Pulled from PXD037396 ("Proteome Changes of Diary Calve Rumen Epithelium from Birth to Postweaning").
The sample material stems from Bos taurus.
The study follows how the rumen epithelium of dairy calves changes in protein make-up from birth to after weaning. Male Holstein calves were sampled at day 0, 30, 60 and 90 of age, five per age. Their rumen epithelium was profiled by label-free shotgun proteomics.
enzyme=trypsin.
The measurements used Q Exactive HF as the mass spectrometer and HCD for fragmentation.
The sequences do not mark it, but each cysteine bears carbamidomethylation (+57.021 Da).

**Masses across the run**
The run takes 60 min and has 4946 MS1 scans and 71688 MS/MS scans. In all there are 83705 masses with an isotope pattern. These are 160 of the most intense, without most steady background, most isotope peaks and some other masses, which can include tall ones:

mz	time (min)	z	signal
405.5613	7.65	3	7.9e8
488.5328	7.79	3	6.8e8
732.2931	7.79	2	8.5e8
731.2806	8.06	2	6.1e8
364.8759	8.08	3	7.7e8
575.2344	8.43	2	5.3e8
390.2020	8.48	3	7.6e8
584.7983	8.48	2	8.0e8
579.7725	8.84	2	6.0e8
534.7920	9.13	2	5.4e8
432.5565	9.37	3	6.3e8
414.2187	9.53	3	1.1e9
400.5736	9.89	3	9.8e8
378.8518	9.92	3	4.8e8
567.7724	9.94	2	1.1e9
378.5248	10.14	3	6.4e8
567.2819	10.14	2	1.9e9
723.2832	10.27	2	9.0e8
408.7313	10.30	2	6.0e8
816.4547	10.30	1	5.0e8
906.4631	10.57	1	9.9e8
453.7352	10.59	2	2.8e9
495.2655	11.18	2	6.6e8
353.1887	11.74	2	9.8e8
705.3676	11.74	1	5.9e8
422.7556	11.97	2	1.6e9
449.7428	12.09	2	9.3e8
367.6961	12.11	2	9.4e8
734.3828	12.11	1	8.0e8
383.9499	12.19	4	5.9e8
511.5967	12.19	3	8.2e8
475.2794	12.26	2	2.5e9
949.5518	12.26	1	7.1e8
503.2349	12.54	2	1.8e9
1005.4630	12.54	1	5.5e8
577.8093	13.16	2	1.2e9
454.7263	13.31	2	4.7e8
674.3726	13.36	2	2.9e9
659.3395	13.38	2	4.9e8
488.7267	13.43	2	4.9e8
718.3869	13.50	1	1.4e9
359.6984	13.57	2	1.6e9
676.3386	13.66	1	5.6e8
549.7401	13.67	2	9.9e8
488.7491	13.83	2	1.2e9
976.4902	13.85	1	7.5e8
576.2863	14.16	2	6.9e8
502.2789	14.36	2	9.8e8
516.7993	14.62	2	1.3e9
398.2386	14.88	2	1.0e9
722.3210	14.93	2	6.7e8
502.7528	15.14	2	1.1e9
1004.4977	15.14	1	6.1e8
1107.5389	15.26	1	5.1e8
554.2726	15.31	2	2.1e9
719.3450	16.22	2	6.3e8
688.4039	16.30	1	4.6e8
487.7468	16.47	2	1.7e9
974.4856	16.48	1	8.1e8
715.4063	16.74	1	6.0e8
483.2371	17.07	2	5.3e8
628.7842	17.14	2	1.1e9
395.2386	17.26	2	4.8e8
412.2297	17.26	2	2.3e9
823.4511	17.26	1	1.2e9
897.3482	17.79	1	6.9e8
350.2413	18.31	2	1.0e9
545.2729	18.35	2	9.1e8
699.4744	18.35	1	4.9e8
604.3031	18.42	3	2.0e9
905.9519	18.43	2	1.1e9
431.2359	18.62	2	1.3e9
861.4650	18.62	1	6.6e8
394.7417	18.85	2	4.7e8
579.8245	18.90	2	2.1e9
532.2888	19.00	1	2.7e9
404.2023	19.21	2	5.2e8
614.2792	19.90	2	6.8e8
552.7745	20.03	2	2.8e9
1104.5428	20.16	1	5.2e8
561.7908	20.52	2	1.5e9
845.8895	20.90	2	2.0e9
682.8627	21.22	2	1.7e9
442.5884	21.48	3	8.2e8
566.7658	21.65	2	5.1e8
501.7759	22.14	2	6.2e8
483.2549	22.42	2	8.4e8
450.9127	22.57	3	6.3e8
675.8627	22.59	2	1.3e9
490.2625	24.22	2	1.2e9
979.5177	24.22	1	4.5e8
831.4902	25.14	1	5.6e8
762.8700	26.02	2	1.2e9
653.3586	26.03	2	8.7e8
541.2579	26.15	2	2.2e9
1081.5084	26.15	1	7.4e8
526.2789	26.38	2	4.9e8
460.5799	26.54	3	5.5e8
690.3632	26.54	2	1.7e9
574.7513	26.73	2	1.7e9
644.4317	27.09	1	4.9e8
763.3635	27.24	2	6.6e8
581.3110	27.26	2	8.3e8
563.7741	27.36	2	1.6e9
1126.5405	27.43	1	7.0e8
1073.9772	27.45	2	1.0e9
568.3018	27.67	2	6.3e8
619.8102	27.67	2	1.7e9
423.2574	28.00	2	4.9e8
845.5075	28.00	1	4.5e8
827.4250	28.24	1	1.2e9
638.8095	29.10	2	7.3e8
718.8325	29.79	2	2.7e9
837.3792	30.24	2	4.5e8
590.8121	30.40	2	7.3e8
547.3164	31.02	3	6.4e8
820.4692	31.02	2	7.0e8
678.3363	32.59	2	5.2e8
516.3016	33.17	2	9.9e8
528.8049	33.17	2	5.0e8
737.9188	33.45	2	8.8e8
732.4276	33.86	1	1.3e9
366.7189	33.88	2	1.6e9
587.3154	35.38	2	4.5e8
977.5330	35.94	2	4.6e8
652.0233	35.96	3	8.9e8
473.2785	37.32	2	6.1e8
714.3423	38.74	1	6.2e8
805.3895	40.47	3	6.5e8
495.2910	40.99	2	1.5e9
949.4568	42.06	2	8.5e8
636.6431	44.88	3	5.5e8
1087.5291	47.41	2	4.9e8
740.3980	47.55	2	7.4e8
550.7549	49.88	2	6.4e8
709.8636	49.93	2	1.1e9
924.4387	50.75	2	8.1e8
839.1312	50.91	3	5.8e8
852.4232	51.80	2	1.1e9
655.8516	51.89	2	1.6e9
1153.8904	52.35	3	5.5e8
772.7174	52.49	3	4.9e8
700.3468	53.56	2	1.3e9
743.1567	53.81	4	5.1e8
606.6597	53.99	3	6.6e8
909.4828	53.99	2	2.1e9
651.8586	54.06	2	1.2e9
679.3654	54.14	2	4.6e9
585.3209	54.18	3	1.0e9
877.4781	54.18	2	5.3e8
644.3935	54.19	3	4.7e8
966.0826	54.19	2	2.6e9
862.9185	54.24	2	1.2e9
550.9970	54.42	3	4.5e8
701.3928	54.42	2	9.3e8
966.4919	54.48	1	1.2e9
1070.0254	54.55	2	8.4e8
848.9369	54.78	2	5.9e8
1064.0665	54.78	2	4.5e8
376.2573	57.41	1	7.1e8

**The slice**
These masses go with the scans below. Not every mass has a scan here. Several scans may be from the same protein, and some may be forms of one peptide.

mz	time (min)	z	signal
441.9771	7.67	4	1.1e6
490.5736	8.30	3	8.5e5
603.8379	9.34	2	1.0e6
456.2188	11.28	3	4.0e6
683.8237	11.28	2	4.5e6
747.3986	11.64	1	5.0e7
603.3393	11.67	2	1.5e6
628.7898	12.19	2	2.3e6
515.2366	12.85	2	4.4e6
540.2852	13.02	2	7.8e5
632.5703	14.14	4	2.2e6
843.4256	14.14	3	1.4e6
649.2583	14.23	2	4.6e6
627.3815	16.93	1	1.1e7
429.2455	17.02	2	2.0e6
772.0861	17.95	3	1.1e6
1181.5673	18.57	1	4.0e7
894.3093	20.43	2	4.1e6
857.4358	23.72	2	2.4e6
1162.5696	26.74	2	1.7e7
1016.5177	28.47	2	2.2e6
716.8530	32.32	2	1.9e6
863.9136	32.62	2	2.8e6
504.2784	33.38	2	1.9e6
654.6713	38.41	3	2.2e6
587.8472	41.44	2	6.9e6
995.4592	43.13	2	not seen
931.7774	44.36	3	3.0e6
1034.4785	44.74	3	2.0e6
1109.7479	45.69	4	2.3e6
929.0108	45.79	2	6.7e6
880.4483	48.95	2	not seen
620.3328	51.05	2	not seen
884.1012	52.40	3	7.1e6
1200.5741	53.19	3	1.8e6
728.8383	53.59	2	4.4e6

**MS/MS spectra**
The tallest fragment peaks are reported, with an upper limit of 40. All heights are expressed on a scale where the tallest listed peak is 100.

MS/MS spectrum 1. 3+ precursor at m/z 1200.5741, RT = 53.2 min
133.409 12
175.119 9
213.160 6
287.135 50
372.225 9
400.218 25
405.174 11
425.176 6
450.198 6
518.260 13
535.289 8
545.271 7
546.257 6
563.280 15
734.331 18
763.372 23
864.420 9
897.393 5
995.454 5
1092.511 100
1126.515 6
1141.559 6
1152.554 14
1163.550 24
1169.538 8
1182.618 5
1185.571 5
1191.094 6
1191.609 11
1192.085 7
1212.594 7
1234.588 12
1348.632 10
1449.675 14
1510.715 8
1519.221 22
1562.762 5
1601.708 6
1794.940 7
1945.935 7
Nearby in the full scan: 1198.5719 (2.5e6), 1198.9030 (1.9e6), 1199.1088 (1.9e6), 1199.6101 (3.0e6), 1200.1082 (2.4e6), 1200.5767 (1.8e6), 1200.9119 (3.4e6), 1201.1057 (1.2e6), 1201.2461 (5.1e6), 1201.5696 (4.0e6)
Peak annotations:
y9 1092.511
b3 287.135
b4 400.218
y10 1163.550
y6 763.372
y28^2 1519.221
b5 563.280
y21^2 1152.554
y13 1449.675
y11 1234.588
internal FQE 405.174
y12 1348.632
y1 175.119
y7 864.420
a4 372.225
y28-17^2 1510.715
a5 535.289
b5-18 545.271
b5-17 546.257
y8 995.454
y14 1562.762
Sequence: TGQLYPFSLSSDPHSATFTLTNAAPMTPSFQER
Estimated confidence: strong
Competing matches: none in contention
Protein: ENDOD1 protein (ENDOD1, A7YY77)

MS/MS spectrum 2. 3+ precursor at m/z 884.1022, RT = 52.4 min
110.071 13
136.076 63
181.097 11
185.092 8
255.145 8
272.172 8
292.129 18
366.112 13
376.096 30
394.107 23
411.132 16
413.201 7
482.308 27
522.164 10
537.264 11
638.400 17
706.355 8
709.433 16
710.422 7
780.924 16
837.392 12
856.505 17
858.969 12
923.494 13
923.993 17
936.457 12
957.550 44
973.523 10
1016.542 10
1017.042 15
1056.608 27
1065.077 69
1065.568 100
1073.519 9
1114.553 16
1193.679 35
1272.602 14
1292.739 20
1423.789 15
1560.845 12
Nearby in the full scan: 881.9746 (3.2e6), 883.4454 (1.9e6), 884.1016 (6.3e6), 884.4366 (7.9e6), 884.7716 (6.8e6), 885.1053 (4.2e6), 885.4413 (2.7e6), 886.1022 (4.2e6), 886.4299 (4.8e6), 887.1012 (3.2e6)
Peak annotations: no assignments
Sequence: unknown

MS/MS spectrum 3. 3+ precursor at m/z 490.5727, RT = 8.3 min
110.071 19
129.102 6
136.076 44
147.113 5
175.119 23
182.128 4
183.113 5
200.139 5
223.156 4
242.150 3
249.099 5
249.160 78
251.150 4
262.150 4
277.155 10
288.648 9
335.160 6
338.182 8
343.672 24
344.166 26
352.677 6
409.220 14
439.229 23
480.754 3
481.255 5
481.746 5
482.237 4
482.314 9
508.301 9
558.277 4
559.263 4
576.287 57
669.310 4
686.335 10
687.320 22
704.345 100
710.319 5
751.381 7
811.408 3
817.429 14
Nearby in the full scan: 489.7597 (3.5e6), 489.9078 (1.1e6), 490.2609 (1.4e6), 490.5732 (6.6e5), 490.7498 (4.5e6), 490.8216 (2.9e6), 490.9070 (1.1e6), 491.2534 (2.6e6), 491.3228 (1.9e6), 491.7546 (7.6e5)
Peak annotations: no assignments
Sequence: unidentified

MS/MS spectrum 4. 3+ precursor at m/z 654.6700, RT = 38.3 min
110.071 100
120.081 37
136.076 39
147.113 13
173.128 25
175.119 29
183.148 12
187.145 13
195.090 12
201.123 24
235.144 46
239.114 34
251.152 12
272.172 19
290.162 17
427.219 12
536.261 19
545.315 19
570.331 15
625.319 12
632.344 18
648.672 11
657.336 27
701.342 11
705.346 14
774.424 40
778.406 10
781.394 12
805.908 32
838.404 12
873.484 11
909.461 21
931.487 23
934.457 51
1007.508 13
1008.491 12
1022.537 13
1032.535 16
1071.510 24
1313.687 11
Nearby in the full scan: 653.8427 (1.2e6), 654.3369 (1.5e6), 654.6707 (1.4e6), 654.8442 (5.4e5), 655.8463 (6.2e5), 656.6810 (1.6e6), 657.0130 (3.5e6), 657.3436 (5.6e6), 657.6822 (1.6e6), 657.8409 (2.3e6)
Peak annotations:
imm H 110.071
y9 934.457
y8 774.424
imm F 120.081
b2 239.114
y15^2 805.908
y1 175.119
y10 1071.510
y10^2 536.261
y6 570.331
internal LH 251.152
internal PITD 427.219
prec-18^3 648.672
b8-18 873.484
b7 778.406
Sequence: HTLPITDLHCGFGGPLAR
Estimated confidence: strong
Competing matches: none in contention
Protein: WD repeat-containing protein 18 (WDR18, Q3SZD4)

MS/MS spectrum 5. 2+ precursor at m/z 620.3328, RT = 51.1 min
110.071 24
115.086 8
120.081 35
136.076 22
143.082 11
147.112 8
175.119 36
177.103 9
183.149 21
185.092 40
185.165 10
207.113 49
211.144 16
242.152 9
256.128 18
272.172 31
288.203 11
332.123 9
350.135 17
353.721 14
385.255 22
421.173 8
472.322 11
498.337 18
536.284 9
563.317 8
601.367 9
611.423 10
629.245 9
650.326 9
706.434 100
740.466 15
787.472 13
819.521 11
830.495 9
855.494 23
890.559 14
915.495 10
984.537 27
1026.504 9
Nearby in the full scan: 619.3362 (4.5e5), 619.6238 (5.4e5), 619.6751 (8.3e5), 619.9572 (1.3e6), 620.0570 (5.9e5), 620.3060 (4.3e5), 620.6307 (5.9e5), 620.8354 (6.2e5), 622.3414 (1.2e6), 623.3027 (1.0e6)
Peak annotations:
b2 185.092
y1 175.119
y2 272.172
y8 984.537
y7 855.494
y3 385.255
b3 256.128
y4 498.337
y6 740.466
y5 611.423
b6 629.245
Sequence: [Acetyl]-AAAEDELLLPR
Estimated confidence: very strong
Competing matches: none in contention
Protein: Polypyrimidine tract-binding protein 3 (LOC534155, A0AAA9T1Y3)

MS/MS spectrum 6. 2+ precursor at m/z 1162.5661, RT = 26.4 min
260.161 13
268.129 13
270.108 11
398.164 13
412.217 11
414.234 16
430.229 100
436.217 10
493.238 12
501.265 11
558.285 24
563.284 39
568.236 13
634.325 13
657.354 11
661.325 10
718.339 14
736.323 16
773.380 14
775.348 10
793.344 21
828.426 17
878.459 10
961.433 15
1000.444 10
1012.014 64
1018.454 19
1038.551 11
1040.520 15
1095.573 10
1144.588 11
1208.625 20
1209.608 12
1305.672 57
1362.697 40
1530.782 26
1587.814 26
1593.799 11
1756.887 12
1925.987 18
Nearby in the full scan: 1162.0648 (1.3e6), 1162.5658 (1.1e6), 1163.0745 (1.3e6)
Peak annotations:
b10 793.344
b12 1018.454
y9 828.426
y4-18 414.234
b9 736.323
b3 268.129
b6 493.238
y7 657.354
b12-18 1000.444
Sequence: [Delta:H(2)C(2)]-GPSGAPGADGPQGPPGGIGNPGAVGEK
Estimated confidence: very weak
Competing matches: none in contention
Protein: Collagen type V alpha 1 chain (COL5A1, A0AAA9TLZ9), if the peptide is right

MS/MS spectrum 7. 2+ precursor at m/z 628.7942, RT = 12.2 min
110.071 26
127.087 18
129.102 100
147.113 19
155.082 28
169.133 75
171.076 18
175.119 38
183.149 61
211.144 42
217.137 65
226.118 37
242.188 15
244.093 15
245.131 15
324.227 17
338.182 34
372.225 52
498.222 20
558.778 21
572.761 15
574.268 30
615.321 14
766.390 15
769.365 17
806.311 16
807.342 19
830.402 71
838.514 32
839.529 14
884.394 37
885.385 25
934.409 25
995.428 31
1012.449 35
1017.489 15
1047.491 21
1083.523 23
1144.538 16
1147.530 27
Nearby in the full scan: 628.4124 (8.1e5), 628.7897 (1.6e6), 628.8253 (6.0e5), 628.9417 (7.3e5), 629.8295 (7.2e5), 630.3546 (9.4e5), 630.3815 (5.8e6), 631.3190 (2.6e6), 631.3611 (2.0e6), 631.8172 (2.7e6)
Peak annotations:
y1-18 129.102
a2 217.137
y3 372.225
y7 884.394
y8 1012.449
y8-17 995.428
imm H 110.071
y8-17^2 498.222
y1 147.113
y6 769.365
b2 245.131
Sequence: LMQDMEHPQK
Estimated confidence: very strong
Competing matches: none in contention
Protein: Zyxin (ZYX, F6PUM3)

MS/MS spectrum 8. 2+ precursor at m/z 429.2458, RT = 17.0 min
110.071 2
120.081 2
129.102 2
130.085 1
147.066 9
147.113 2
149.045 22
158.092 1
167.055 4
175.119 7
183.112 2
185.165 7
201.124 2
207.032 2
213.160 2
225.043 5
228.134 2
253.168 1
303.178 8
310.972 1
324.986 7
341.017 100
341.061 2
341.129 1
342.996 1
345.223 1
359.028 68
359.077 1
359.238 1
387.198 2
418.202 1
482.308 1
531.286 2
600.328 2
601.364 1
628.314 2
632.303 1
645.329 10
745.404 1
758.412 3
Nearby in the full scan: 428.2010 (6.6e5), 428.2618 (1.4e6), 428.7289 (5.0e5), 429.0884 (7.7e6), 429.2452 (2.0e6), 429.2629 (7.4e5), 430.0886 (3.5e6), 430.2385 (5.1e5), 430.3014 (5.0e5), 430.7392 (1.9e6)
Peak annotations:
y5 645.329
y2 303.178
a2 185.165
y1 175.119
y6 758.412
y4 531.286
b2 213.160
y3 418.202
y1-17 158.092
Sequence: VLNIDQR
Estimated confidence: strong
Competing matches: none in contention
Protein: Protein archease (ZBTB8OS, Q2YDE7)

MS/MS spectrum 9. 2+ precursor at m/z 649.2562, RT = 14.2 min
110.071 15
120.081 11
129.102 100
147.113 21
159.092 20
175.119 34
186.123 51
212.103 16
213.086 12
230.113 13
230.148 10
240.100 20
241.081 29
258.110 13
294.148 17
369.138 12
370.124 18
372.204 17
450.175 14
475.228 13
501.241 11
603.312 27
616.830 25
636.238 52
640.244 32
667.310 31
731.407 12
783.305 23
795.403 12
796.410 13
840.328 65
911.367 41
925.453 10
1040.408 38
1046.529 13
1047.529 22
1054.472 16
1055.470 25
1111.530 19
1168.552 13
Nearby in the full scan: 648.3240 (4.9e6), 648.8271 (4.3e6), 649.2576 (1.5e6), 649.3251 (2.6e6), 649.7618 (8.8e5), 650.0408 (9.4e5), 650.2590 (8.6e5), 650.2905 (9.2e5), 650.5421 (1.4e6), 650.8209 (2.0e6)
Peak annotations:
y7 840.328
y5 636.238
y8 911.367
y9 1040.408
y1 175.119
b2-17 241.081
y6 783.305
b2-18 240.100
b3-17 370.124
y3 450.175
b2 258.110
a2 230.113
b3-18 369.138
imm F 120.081
Sequence: QEEAGFGECDR
Estimated confidence: very strong
Competing matches: none in contention
Protein: ENDOD1 protein (ENDOD1, A7YY77)

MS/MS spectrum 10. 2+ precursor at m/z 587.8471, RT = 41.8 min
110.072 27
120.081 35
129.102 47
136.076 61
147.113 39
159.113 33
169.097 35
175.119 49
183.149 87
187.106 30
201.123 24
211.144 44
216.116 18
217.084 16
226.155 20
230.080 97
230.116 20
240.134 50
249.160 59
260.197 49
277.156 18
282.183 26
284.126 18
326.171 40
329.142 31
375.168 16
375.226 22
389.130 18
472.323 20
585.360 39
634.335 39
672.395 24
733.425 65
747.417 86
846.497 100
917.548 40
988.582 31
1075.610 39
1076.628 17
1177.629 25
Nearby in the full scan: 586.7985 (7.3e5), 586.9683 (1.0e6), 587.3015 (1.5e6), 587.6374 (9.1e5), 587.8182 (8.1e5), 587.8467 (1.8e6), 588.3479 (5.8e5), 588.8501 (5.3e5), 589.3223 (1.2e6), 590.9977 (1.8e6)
Peak annotations:
y7 846.497
y6 733.425
b3-18 240.134
y2 260.197
y1-18 129.102
y8 917.548
y1 147.113
y10 1075.610
b2-18 169.097
a2 159.113
y9 988.582
b2 187.106
internal LCT 375.168
Sequence: VSAALCTLVLK
Estimated confidence: very strong
Competing matches: none in contention
Protein: Leucine rich alpha-2-glycoprotein 1 (LRG1, A0AAA9TBW3)

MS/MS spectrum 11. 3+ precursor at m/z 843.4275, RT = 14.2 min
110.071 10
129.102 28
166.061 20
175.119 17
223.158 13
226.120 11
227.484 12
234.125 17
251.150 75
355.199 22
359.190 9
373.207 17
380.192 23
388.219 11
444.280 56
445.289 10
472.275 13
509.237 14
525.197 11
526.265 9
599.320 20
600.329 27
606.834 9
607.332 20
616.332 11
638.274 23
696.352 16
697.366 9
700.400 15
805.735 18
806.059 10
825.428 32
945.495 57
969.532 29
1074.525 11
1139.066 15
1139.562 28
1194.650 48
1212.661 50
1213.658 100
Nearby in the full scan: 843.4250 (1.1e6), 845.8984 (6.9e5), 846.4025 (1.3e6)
Peak annotations:
b2 251.150
y17^2 945.495
y4 444.280
y11 1194.650
y9 969.532
y1-18 129.102
y20^2 isotope 1139.562
b3 380.192
b5 638.274
internal EKP 355.199
internal PPQNMK 696.352
y20^2 1139.066
b4 509.237
a2 223.158
y19^2 1074.525
imm H 110.071
internal PGNEK 526.265
Sequence: LHEEEPPQNMKPQPGNEKPLSK at M+1
Estimated confidence: strong
Competing matches: none in contention
Protein: Eukaryotic translation initiation factor 2A (EIF2A, A0AAA9SB04)

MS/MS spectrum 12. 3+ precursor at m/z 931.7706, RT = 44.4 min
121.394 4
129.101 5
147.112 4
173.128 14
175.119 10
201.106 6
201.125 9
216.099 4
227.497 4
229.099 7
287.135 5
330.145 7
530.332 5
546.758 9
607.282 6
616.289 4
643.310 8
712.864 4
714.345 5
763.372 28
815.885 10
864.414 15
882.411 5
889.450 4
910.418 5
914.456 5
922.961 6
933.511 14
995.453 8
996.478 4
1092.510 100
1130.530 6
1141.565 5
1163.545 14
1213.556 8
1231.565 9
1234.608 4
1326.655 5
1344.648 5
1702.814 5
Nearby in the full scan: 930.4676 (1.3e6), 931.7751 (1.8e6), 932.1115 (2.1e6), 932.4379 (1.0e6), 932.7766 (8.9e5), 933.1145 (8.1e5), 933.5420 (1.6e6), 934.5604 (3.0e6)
Compared with scan 1, the neutral mass is about 806.41 Da lighter. The peaks in common include scan 1's y1, y6, y7, y8, y9, y10 and y11.
Peak annotations:
y9 1092.510
y6 763.372
y7 864.414
y10 1163.545
a2 173.128
y1 175.119
b16^2 815.885
y9^2 546.758
b2 201.125
b12 1231.565
y8 995.453
b12-18 1213.556
internal PM 229.099
b12-18^2 607.282
internal PM-28 201.106
b11 1130.530
b14-18^2 714.345
y2-17 287.135
b13 1344.648
b13-18 1326.655
b9 882.411
internal TN 216.099
y11 1234.608
b12^2 616.289
Sequence: SLSSDPHSATFTLTNAAPMTPSFQER
Estimated confidence: strong
Competing matches: none in contention
Protein: ENDOD1 protein (ENDOD1, A7YY77)

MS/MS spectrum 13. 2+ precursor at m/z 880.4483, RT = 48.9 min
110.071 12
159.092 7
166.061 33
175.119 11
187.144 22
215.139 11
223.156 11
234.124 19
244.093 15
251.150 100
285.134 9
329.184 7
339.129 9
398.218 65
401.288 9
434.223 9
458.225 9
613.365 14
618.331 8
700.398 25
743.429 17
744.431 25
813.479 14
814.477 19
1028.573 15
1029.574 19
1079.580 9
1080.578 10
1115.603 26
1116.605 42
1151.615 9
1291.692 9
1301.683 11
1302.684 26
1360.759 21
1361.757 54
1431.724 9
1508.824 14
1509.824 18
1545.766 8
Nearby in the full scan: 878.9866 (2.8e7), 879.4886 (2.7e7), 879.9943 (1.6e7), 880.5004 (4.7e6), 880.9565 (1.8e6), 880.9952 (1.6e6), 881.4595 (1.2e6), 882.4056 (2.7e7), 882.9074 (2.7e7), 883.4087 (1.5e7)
Peak annotations:
y10 1116.605
y11 1302.684
y6 700.398
a2 187.144
y9 1029.574
y7 813.479
y5 613.365
b2 215.139
y1 175.119
y12 1431.724
b4 458.225
y3 401.288
y13 1545.766
imm W 159.092
b3 329.184
Sequence: TLNEWSSQ[Deamidated]ISPDLIR
Estimated confidence: strong
Competing matches: none in contention
Protein: Glutamate--cysteine ligase regulatory subunit (GCLM, Q2T9Y6)

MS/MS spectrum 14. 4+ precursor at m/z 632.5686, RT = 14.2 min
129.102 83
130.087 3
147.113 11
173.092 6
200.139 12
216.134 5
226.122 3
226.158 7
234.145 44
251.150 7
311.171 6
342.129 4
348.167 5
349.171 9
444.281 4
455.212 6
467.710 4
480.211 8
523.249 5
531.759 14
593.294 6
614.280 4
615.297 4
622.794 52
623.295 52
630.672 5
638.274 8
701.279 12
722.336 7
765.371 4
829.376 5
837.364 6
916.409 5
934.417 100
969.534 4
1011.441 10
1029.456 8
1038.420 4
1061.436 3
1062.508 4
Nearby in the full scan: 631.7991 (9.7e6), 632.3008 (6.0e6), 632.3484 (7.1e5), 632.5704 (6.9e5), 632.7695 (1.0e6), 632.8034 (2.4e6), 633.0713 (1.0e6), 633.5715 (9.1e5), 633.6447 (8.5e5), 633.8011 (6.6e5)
Peak annotations:
y1-18 129.102
y2 234.145
y1 147.113
b5 638.274
b2 251.150
y2-18 216.134
y17^3 630.672
y9 969.534
y4 444.281
b20^3 765.371
y1-17 130.087
Sequence: LHEEEPPQNMKPQPGNEKPLSK
Estimated confidence: strong
Competing matches: none in contention
Protein: Eukaryotic translation initiation factor 2A (EIF2A, A0AAA9SB04)

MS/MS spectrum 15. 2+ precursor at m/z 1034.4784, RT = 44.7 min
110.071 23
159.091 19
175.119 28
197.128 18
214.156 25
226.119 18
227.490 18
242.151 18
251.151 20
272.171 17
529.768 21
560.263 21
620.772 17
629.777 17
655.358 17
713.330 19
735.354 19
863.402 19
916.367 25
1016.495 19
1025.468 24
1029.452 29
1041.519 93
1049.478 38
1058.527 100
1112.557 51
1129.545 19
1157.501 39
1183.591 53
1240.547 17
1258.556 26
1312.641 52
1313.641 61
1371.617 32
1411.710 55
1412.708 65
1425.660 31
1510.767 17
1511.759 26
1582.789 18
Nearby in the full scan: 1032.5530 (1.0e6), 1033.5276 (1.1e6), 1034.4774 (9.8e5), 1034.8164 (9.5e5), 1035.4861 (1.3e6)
Peak annotations:
y8 1049.478
y12 1425.660
y1 175.119
a2 214.156
prec-18^2 1025.468
y6 735.354
imm W 159.091
y7 863.402
y12^2 713.330
b2 242.151
Sequence: QIANSEGGYVWQVTDMNR
Estimated confidence: strong
Competing matches: none in contention
Protein: RNA-binding protein RO60 (RO60, F1MIZ7)
Probably mixed in: DRPSESDELQTIQEDSAAAPGAVDAMAAQK, 3+, precursor 1034.48. Ions: b8 916.367, b9 1029.452, y11 1058.527, b10 1157.501, b11 1258.556

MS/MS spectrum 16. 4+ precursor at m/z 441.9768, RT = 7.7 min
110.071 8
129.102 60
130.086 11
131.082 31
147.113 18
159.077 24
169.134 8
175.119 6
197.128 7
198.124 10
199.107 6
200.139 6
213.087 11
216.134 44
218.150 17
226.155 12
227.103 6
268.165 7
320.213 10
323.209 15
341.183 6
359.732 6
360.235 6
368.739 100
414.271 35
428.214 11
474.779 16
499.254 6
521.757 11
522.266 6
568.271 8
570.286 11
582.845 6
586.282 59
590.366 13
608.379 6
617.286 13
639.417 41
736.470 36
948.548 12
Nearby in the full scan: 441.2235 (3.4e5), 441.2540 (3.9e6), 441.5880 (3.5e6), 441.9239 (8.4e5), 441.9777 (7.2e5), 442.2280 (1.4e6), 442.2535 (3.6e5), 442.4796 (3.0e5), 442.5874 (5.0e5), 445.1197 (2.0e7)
Peak annotations:
y5 617.286
y9^2 521.757
y10^2 570.286
y1 175.119
Sequence: RKDPEPPEAKPESER
Estimated confidence: moderate
Competing matches: DSSPPGSSVHGILQGQAK (very weak)
More than one sequence is compatible with the scan.
Protein: BLOC-1-related complex subunit 6 (BORCS6, Q3SX20), if the peptide is right

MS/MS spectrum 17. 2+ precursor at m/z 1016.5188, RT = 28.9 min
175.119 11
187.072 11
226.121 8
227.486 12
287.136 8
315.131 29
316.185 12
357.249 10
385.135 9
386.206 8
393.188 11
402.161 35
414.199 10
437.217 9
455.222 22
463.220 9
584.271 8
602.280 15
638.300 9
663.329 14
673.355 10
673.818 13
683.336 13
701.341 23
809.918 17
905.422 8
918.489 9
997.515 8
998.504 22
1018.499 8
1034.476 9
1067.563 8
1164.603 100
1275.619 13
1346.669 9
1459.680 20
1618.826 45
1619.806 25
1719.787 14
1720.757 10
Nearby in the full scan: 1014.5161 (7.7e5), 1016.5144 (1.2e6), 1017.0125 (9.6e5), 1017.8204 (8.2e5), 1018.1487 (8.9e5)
Peak annotations:
y9 1164.603
y14 1618.826
b4 315.131
internal PAGTQ 455.222
y14^2 809.918
b5 414.199
y8 1067.563
internal PAG 226.121
a4 287.136
a5 386.206
Sequence: AGGEVPAGTQPPQQQYYLK
Estimated confidence: weak
Competing matches: none in contention
Protein: Protein LRATD1 (LRATD1, Q3ZCA1), if the peptide is right

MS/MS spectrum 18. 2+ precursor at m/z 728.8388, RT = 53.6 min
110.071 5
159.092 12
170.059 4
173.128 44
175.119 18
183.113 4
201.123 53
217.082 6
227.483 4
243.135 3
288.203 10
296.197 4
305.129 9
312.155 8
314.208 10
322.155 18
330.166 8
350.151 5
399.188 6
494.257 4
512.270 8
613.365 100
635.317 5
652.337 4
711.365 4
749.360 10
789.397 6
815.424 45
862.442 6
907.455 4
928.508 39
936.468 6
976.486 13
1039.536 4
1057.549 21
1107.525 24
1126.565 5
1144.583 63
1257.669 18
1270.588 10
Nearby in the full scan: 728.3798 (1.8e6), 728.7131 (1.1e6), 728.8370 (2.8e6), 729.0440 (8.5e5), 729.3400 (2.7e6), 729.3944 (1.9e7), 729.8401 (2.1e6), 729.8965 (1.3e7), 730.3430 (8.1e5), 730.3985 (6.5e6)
Peak annotations:
y9 1107.525
y1 175.119
a2 322.155
y8 976.486
imm W 159.092
y6 749.360
y10 1270.588
y7 862.442
y5 635.317
b2 350.151
Sequence: WYMNLNSLMER
Estimated confidence: very strong
Competing matches: none in contention
Protein: ENDOD1 protein (ENDOD1, A7YY77)

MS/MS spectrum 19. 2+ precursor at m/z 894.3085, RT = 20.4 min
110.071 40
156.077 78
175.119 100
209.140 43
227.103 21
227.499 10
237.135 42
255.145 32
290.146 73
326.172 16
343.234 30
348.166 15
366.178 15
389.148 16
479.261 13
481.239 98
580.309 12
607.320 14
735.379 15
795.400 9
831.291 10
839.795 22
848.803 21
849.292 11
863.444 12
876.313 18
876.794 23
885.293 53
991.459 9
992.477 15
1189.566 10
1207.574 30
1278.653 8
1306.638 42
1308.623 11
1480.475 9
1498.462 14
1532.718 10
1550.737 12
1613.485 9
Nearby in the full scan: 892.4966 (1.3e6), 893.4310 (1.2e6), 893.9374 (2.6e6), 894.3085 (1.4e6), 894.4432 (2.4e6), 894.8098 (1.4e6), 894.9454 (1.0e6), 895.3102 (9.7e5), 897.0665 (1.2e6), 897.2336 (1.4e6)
Peak annotations: no assignments
Sequence: not identified

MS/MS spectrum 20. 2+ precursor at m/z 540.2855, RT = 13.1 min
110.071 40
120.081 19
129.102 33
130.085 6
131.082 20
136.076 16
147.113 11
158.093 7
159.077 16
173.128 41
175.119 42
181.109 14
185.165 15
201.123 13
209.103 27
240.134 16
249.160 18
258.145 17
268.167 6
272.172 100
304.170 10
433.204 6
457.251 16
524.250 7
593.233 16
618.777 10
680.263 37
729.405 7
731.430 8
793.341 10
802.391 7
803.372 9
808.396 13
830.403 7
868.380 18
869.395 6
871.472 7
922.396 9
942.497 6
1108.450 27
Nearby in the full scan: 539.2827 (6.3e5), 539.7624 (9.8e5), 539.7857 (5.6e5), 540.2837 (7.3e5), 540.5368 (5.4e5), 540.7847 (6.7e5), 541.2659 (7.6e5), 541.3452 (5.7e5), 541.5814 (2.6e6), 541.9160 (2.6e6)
Peak annotations:
y2 272.172
y1 175.119
imm H 110.071
b2 209.103
internal GSL 258.145
internal GSL-18 240.134
a2 181.109
b9 808.396
y1-17 158.093
y10 942.497
Sequence: HALGGSLGDPR
Estimated confidence: strong
Competing matches: none in contention
Protein: Tyrosine-protein kinase receptor (DDR1, A0AAF6DMB3)

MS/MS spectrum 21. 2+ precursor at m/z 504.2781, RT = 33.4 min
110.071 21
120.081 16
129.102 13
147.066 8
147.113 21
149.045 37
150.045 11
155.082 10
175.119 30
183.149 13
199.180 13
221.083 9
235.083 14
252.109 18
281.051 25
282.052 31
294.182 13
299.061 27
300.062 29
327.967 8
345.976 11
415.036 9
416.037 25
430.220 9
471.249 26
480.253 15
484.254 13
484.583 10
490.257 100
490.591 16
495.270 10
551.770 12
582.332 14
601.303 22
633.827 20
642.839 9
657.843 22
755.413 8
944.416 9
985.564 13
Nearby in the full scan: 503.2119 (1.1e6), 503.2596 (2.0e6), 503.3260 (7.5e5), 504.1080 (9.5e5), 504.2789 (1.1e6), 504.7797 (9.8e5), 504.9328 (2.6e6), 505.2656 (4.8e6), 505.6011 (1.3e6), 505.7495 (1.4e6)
Peak annotations: no assignments
Sequence: unassigned

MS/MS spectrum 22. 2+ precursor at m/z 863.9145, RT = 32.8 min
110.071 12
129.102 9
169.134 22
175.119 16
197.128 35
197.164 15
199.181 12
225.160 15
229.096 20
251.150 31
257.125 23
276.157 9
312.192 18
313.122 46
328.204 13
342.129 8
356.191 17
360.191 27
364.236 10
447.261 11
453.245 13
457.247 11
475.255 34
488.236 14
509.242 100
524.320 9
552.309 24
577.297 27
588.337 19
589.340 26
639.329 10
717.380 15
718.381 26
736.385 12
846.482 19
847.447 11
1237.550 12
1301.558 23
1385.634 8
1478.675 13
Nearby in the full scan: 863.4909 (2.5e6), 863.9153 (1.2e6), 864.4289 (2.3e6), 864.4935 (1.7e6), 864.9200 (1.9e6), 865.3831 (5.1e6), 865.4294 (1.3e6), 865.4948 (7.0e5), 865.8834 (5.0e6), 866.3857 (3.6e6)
Peak annotations:
y4 488.236
a2 199.181
y2 276.157
y1-18 129.102
Sequence: LLDPEDVNVDQPDEK at M+1
Estimated confidence: weak
Competing matches: none in contention
Protein: Spectrin beta chain (SPTBN2, A0AAA9TLS4), if the peptide is right

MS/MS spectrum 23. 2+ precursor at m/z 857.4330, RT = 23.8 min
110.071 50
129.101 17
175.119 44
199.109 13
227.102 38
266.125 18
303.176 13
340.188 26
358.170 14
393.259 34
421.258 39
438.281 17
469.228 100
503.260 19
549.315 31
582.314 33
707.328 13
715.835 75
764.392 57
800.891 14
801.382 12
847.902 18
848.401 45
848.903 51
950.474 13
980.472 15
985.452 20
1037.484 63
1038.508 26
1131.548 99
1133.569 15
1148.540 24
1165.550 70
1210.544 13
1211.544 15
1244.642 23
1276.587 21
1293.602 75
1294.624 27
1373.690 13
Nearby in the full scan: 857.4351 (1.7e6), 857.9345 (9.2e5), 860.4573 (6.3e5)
Peak annotations:
y12^2 715.835
y11 1293.602
y10 1165.550
y9 1037.484
y6 764.392
imm H 110.071
y1 175.119
b4 421.258
internal EP 227.102
a4 393.259
b5 549.315
y10-17 1148.540
y11-17 1276.587
internal HQ 266.125
y8 980.472
y14^2 800.891
internal EP-28 199.109
y12-17^2 707.328
b9 950.474
Sequence: LGLHQQGSEPSYLER
Estimated confidence: very strong
Competing matches: none in contention
Protein: WD repeat-containing protein 18 (WDR18, Q3SZD4)

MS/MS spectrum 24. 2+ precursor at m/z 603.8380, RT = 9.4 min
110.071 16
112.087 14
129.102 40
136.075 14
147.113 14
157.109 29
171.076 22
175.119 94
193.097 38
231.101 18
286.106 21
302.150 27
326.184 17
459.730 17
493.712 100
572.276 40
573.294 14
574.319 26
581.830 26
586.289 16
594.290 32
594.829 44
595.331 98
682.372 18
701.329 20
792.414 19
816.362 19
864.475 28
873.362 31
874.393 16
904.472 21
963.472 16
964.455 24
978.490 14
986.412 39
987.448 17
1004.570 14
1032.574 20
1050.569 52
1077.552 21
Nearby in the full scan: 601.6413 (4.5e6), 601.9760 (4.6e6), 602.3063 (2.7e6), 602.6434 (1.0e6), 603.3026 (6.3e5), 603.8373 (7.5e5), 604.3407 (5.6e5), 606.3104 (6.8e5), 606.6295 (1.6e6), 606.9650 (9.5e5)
Peak annotations:
prec-17^2 595.331
y1 175.119
y10 1050.569
prec-18^2 594.829
y1-18 157.109
b8 864.475
b10 1032.574
y6 682.372
y3-17 326.184
imm R-17 112.087
a10 1004.570
Sequence: RPLGTPQNPAR
Estimated confidence: strong
Competing matches: none in contention
Protein: Collagen type V alpha 1 chain (COL5A1, A0AAA9TLZ9)

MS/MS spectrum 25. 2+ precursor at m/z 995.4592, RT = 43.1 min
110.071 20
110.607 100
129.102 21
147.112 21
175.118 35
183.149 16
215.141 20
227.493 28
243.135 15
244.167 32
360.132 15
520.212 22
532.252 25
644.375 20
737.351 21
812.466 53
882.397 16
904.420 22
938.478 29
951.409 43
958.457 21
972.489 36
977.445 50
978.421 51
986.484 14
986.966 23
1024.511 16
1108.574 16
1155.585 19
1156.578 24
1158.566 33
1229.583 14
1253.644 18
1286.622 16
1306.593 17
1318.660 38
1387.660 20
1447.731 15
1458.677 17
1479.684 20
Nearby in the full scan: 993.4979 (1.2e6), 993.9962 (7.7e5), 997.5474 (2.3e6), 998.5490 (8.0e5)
Peak annotations:
y8 812.466
y9 972.489
y10 1158.566
y2 244.167
y1-18 129.102
y1 147.112
a2 215.141
y6 644.375
y14 1458.677
y12 1286.622
b2 243.135
Sequence: LESSDGDGAWCPAGPVFPK
Estimated confidence: very strong
Competing matches: none in contention
Protein: Tyrosine-protein kinase receptor (DDR1, A0AAF6DMB3)

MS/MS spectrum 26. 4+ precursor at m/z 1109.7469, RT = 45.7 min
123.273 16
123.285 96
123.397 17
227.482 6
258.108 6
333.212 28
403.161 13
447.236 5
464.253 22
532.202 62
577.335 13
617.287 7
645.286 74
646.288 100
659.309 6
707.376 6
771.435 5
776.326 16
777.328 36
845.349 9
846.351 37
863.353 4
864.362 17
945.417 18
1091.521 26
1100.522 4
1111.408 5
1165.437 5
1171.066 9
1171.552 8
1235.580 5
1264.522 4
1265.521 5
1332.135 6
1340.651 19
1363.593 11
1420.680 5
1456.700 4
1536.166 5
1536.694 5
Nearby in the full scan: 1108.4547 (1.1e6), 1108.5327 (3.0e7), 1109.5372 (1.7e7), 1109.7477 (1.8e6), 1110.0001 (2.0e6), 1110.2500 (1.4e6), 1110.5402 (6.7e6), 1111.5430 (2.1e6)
Peak annotations:
y23^2 1340.651
b11 1363.593
y20^2 1171.066
y5 659.309
y23-17^2 1332.135
y3 447.236
b10 isotope 1265.521
y24^2 1420.680
y21^2 1235.580
b10 1264.522
Sequence: AYHPQCFTCVVCACPLEGTSFIVDQANRPHCVPDYHK at M+2
Estimated confidence: strong
Competing matches: none in contention
Protein: Zyxin (ZYX, F6PUM3)

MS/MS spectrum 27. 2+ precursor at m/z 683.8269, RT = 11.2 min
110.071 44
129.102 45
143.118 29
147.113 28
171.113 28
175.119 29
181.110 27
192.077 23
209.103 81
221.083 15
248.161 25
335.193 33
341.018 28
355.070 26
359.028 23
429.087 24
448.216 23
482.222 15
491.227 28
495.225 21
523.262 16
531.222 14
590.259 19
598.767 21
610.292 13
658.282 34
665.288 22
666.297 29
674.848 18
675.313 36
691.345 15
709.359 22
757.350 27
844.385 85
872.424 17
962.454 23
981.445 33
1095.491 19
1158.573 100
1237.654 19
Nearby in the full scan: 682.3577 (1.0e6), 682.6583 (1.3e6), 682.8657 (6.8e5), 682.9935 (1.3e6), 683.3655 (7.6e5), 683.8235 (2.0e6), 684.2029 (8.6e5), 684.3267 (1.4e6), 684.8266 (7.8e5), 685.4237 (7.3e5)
Peak annotations:
y7 844.385
y1-18 129.102
imm H 110.071
prec-17^2 675.313
y5 658.282
y8 981.445
y3 335.193
a2 143.118
y1 147.113
b2 171.113
y8^2 491.227
y6 757.350
y2 248.161
b7 709.359
y10^2 598.767
y4 495.225
y9 1095.491
y10-17^2 590.259
b8 872.424
b5 523.262
y8-18^2 482.222
b7-18 691.345
b6 610.292
Sequence: GLTNHSVYCSTK
Estimated confidence: very strong
Competing matches: none in contention
Protein: L-xylulose reductase (DCXR, Q1JP75)

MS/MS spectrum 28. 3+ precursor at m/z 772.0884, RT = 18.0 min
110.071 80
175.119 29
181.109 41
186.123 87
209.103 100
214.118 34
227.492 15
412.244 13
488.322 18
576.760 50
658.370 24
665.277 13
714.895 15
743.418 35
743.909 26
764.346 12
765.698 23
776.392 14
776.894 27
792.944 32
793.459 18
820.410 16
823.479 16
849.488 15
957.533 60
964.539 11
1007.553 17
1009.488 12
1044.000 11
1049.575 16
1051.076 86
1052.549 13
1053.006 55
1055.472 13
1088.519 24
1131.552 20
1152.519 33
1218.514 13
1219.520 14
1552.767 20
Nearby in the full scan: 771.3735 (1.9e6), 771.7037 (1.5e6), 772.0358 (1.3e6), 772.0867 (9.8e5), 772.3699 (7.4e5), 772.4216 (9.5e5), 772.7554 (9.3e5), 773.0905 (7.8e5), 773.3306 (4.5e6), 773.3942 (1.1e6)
Peak annotations:
a2 186.123
y21^2 1051.076
y15^2 743.418
b2 214.118
y16^2 792.944
y1 175.119
y20^2 1007.553
y10 1049.575
y8 823.479
y17^2 849.488
y14^2 714.895
y8^2 412.244
Sequence: NVSSTQIVGPGPKPEPPAKPASR
Estimated confidence: strong
Competing matches: none in contention
Protein: IST1 homolog (IST1, Q3ZBV1)

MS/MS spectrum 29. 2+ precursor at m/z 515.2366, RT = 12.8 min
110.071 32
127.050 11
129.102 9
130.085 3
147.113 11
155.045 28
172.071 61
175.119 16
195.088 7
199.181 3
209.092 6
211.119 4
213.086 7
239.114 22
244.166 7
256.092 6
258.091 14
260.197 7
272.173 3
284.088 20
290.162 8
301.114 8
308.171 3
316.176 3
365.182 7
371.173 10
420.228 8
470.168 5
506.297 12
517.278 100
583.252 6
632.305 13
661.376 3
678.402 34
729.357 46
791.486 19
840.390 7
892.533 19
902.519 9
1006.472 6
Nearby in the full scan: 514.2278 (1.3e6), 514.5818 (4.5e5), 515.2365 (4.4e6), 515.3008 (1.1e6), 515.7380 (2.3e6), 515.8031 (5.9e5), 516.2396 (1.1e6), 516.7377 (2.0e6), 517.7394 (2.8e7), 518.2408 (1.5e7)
Peak annotations:
y4 517.278
b2 172.071
y6 729.357
b2-17 155.045
b3-17 284.088
internal PC 258.091
y5 632.305
y1 147.113
internal PCL 371.173
y1-18 129.102
b3 301.114
y3 420.228
y6^2 365.182
y7-18 840.390
y2 260.197
internal PD 213.086
internal PDPCL 583.252
internal PDPC 470.168
y1-17 130.085
Sequence: GNEPDPCLK
Estimated confidence: very strong
Competing matches: none in contention
Protein: Serpin family B member 12 (SERPINB12, E1BDF5)

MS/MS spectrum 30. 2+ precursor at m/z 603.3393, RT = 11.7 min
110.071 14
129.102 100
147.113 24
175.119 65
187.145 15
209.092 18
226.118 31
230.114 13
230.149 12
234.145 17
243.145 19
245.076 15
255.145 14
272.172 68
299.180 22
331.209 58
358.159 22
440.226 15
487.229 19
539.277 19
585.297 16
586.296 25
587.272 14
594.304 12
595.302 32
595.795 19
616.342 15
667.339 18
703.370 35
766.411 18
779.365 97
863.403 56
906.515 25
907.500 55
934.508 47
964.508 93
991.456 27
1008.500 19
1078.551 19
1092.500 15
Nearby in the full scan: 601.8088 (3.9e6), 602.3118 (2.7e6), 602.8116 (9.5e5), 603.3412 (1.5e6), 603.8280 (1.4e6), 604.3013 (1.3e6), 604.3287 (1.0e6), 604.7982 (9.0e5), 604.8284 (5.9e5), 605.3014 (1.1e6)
Peak annotations:
y2 272.172
y1 175.119
y9 907.500
b10 934.508
a10 906.515
b3 299.180
y2-17 255.145
Sequence: AARPAPLGAEPR
Estimated confidence: strong
Competing matches: none in contention
Protein: ENDOD1 protein (ENDOD1, A7YY77)
Probably mixed in: KNPTVQGTFSK, 2+, precursor 603.83. Ions: y1 147.113, y2 234.145, b2 243.145, y6 667.339, y7 766.411, y9 964.508, y10 1078.551

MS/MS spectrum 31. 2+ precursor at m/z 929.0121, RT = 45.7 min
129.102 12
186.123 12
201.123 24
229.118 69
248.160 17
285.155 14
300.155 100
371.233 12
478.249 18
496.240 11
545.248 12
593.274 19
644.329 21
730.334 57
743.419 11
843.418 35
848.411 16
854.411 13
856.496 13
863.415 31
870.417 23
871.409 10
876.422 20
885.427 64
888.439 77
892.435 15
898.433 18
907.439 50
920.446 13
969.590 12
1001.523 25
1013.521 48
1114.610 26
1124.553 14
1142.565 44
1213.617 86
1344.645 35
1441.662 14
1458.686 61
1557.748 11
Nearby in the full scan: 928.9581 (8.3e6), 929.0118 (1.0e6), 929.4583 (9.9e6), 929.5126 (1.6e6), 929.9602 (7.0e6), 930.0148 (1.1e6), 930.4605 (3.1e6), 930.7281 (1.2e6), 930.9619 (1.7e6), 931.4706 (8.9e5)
Peak annotations:
y9 888.439
y11 1114.610
y10 1001.523
b8 856.496
b9 969.590
y1-18 129.102
b2 186.123
b7 743.419
y9-17 871.409
Sequence: GKLDMVVLLPSGSADNLK
Estimated confidence: weak
Competing matches: none in contention
Protein: Serpin family B member 12 (SERPINB12, E1BDF5), if the peptide is right

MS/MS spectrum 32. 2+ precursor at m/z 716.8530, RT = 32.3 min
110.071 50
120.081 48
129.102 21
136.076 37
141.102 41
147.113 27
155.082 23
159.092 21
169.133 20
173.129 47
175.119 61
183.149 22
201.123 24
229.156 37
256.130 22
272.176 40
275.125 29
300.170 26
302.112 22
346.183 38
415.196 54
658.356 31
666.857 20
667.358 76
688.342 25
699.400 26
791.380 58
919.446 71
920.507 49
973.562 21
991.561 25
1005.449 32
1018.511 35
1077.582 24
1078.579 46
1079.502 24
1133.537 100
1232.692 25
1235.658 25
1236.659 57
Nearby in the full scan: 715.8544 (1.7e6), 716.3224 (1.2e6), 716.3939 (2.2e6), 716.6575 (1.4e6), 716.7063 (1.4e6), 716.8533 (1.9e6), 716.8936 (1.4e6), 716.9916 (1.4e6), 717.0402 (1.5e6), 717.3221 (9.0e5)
Peak annotations:
y9 1133.537
y7 919.446
y1 175.119
y6 791.380
b3 415.196
a2 272.176
y8 1018.511
b2 300.170
imm W 159.092
Sequence: LWDVQSQQCLR
Estimated confidence: very strong
Competing matches: none in contention
Protein: WD repeat-containing protein 18 (WDR18, Q3SZD4)

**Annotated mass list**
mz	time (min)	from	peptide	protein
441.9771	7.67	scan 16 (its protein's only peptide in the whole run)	RKDPEPPEAKPESER (uncertain)	BORCS6, if the peptide is right (rests on one peptide)
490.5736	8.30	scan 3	not assigned	-
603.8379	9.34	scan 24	RPLGTPQNPAR	COL5A1
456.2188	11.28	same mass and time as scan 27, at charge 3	GLTNHSVYCSTK	DCXR
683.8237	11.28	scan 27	GLTNHSVYCSTK	DCXR
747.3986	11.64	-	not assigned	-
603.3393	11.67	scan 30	AARPAPLGAEPR	ENDOD1
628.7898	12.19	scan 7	LMQDMEHPQK	ZYX
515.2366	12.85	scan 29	GNEPDPCLK	SERPINB12
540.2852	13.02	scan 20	HALGGSLGDPR	DDR1
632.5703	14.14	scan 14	LHEEEPPQNMKPQPGNEKPLSK	EIF2A
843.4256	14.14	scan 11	LHEEEPPQNMKPQPGNEKPLSK at M+1	EIF2A
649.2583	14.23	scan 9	QEEAGFGECDR	ENDOD1
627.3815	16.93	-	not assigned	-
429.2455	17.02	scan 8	VLNIDQR	ZBTB8OS
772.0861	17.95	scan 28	NVSSTQIVGPGPKPEPPAKPASR	IST1
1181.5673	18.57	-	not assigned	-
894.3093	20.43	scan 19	not assigned	-
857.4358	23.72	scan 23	LGLHQQGSEPSYLER	WDR18
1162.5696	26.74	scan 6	[Delta:H(2)C(2)]-GPSGAPGADGPQGPPGGIGNPGAVGEK (only a guess)	COL5A1, if the peptide is right
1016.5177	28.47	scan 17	AGGEVPAGTQPPQQQYYLK (uncertain)	LRATD1, if the peptide is right
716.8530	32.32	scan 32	LWDVQSQQCLR	WDR18
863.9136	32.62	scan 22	LLDPEDVNVDQPDEK at M+1 (uncertain)	SPTBN2, if the peptide is right
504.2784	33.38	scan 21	not assigned	-
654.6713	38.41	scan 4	HTLPITDLHCGFGGPLAR	WDR18
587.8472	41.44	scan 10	VSAALCTLVLK	LRG1
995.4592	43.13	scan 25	LESSDGDGAWCPAGPVFPK	DDR1
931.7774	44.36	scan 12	SLSSDPHSATFTLTNAAPMTPSFQER	ENDOD1
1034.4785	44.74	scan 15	QIANSEGGYVWQVTDMNR	RO60
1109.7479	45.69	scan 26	AYHPQCFTCVVCACPLEGTSFIVDQANRPHCVPDYHK at M+2	ZYX
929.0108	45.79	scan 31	GKLDMVVLLPSGSADNLK (uncertain)	SERPINB12, if the peptide is right
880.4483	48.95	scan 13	TLNEWSSQ[Deamidated]ISPDLIR	GCLM
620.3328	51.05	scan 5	[Acetyl]-AAAEDELLLPR	Polypyrimidine tract-binding protein 3 (A0AAA9T1Y3)
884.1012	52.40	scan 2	not assigned	-
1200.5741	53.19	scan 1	TGQLYPFSLSSDPHSATFTLTNAAPMTPSFQER	ENDOD1
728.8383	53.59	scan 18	WYMNLNSLMER	ENDOD1

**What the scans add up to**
- Scans 1, 9, 12, 18 and 30: 5 peptides of ENDOD1 protein (ENDOD1, A7YY77). These scans cover residues 26-36, 83-94 and 141-184 of its 500 residues.
- Scans 4, 23 and 32: 3 peptides of WD repeat-containing protein 18 (WDR18, Q3SZD4). These scans cover residues 171-188, 295-305 and 361-375 of its 432 residues.
- Scans 7 and 26: 2 peptides of Zyxin (ZYX, F6PUM3). These scans cover residues 408-417 and 504-540 of its 612 residues.
- Scans 20 and 25: 2 peptides of Tyrosine-protein kinase receptor (DDR1, A0AAF6DMB3). These scans cover residues 64-82 and 323-333 of its 883 residues.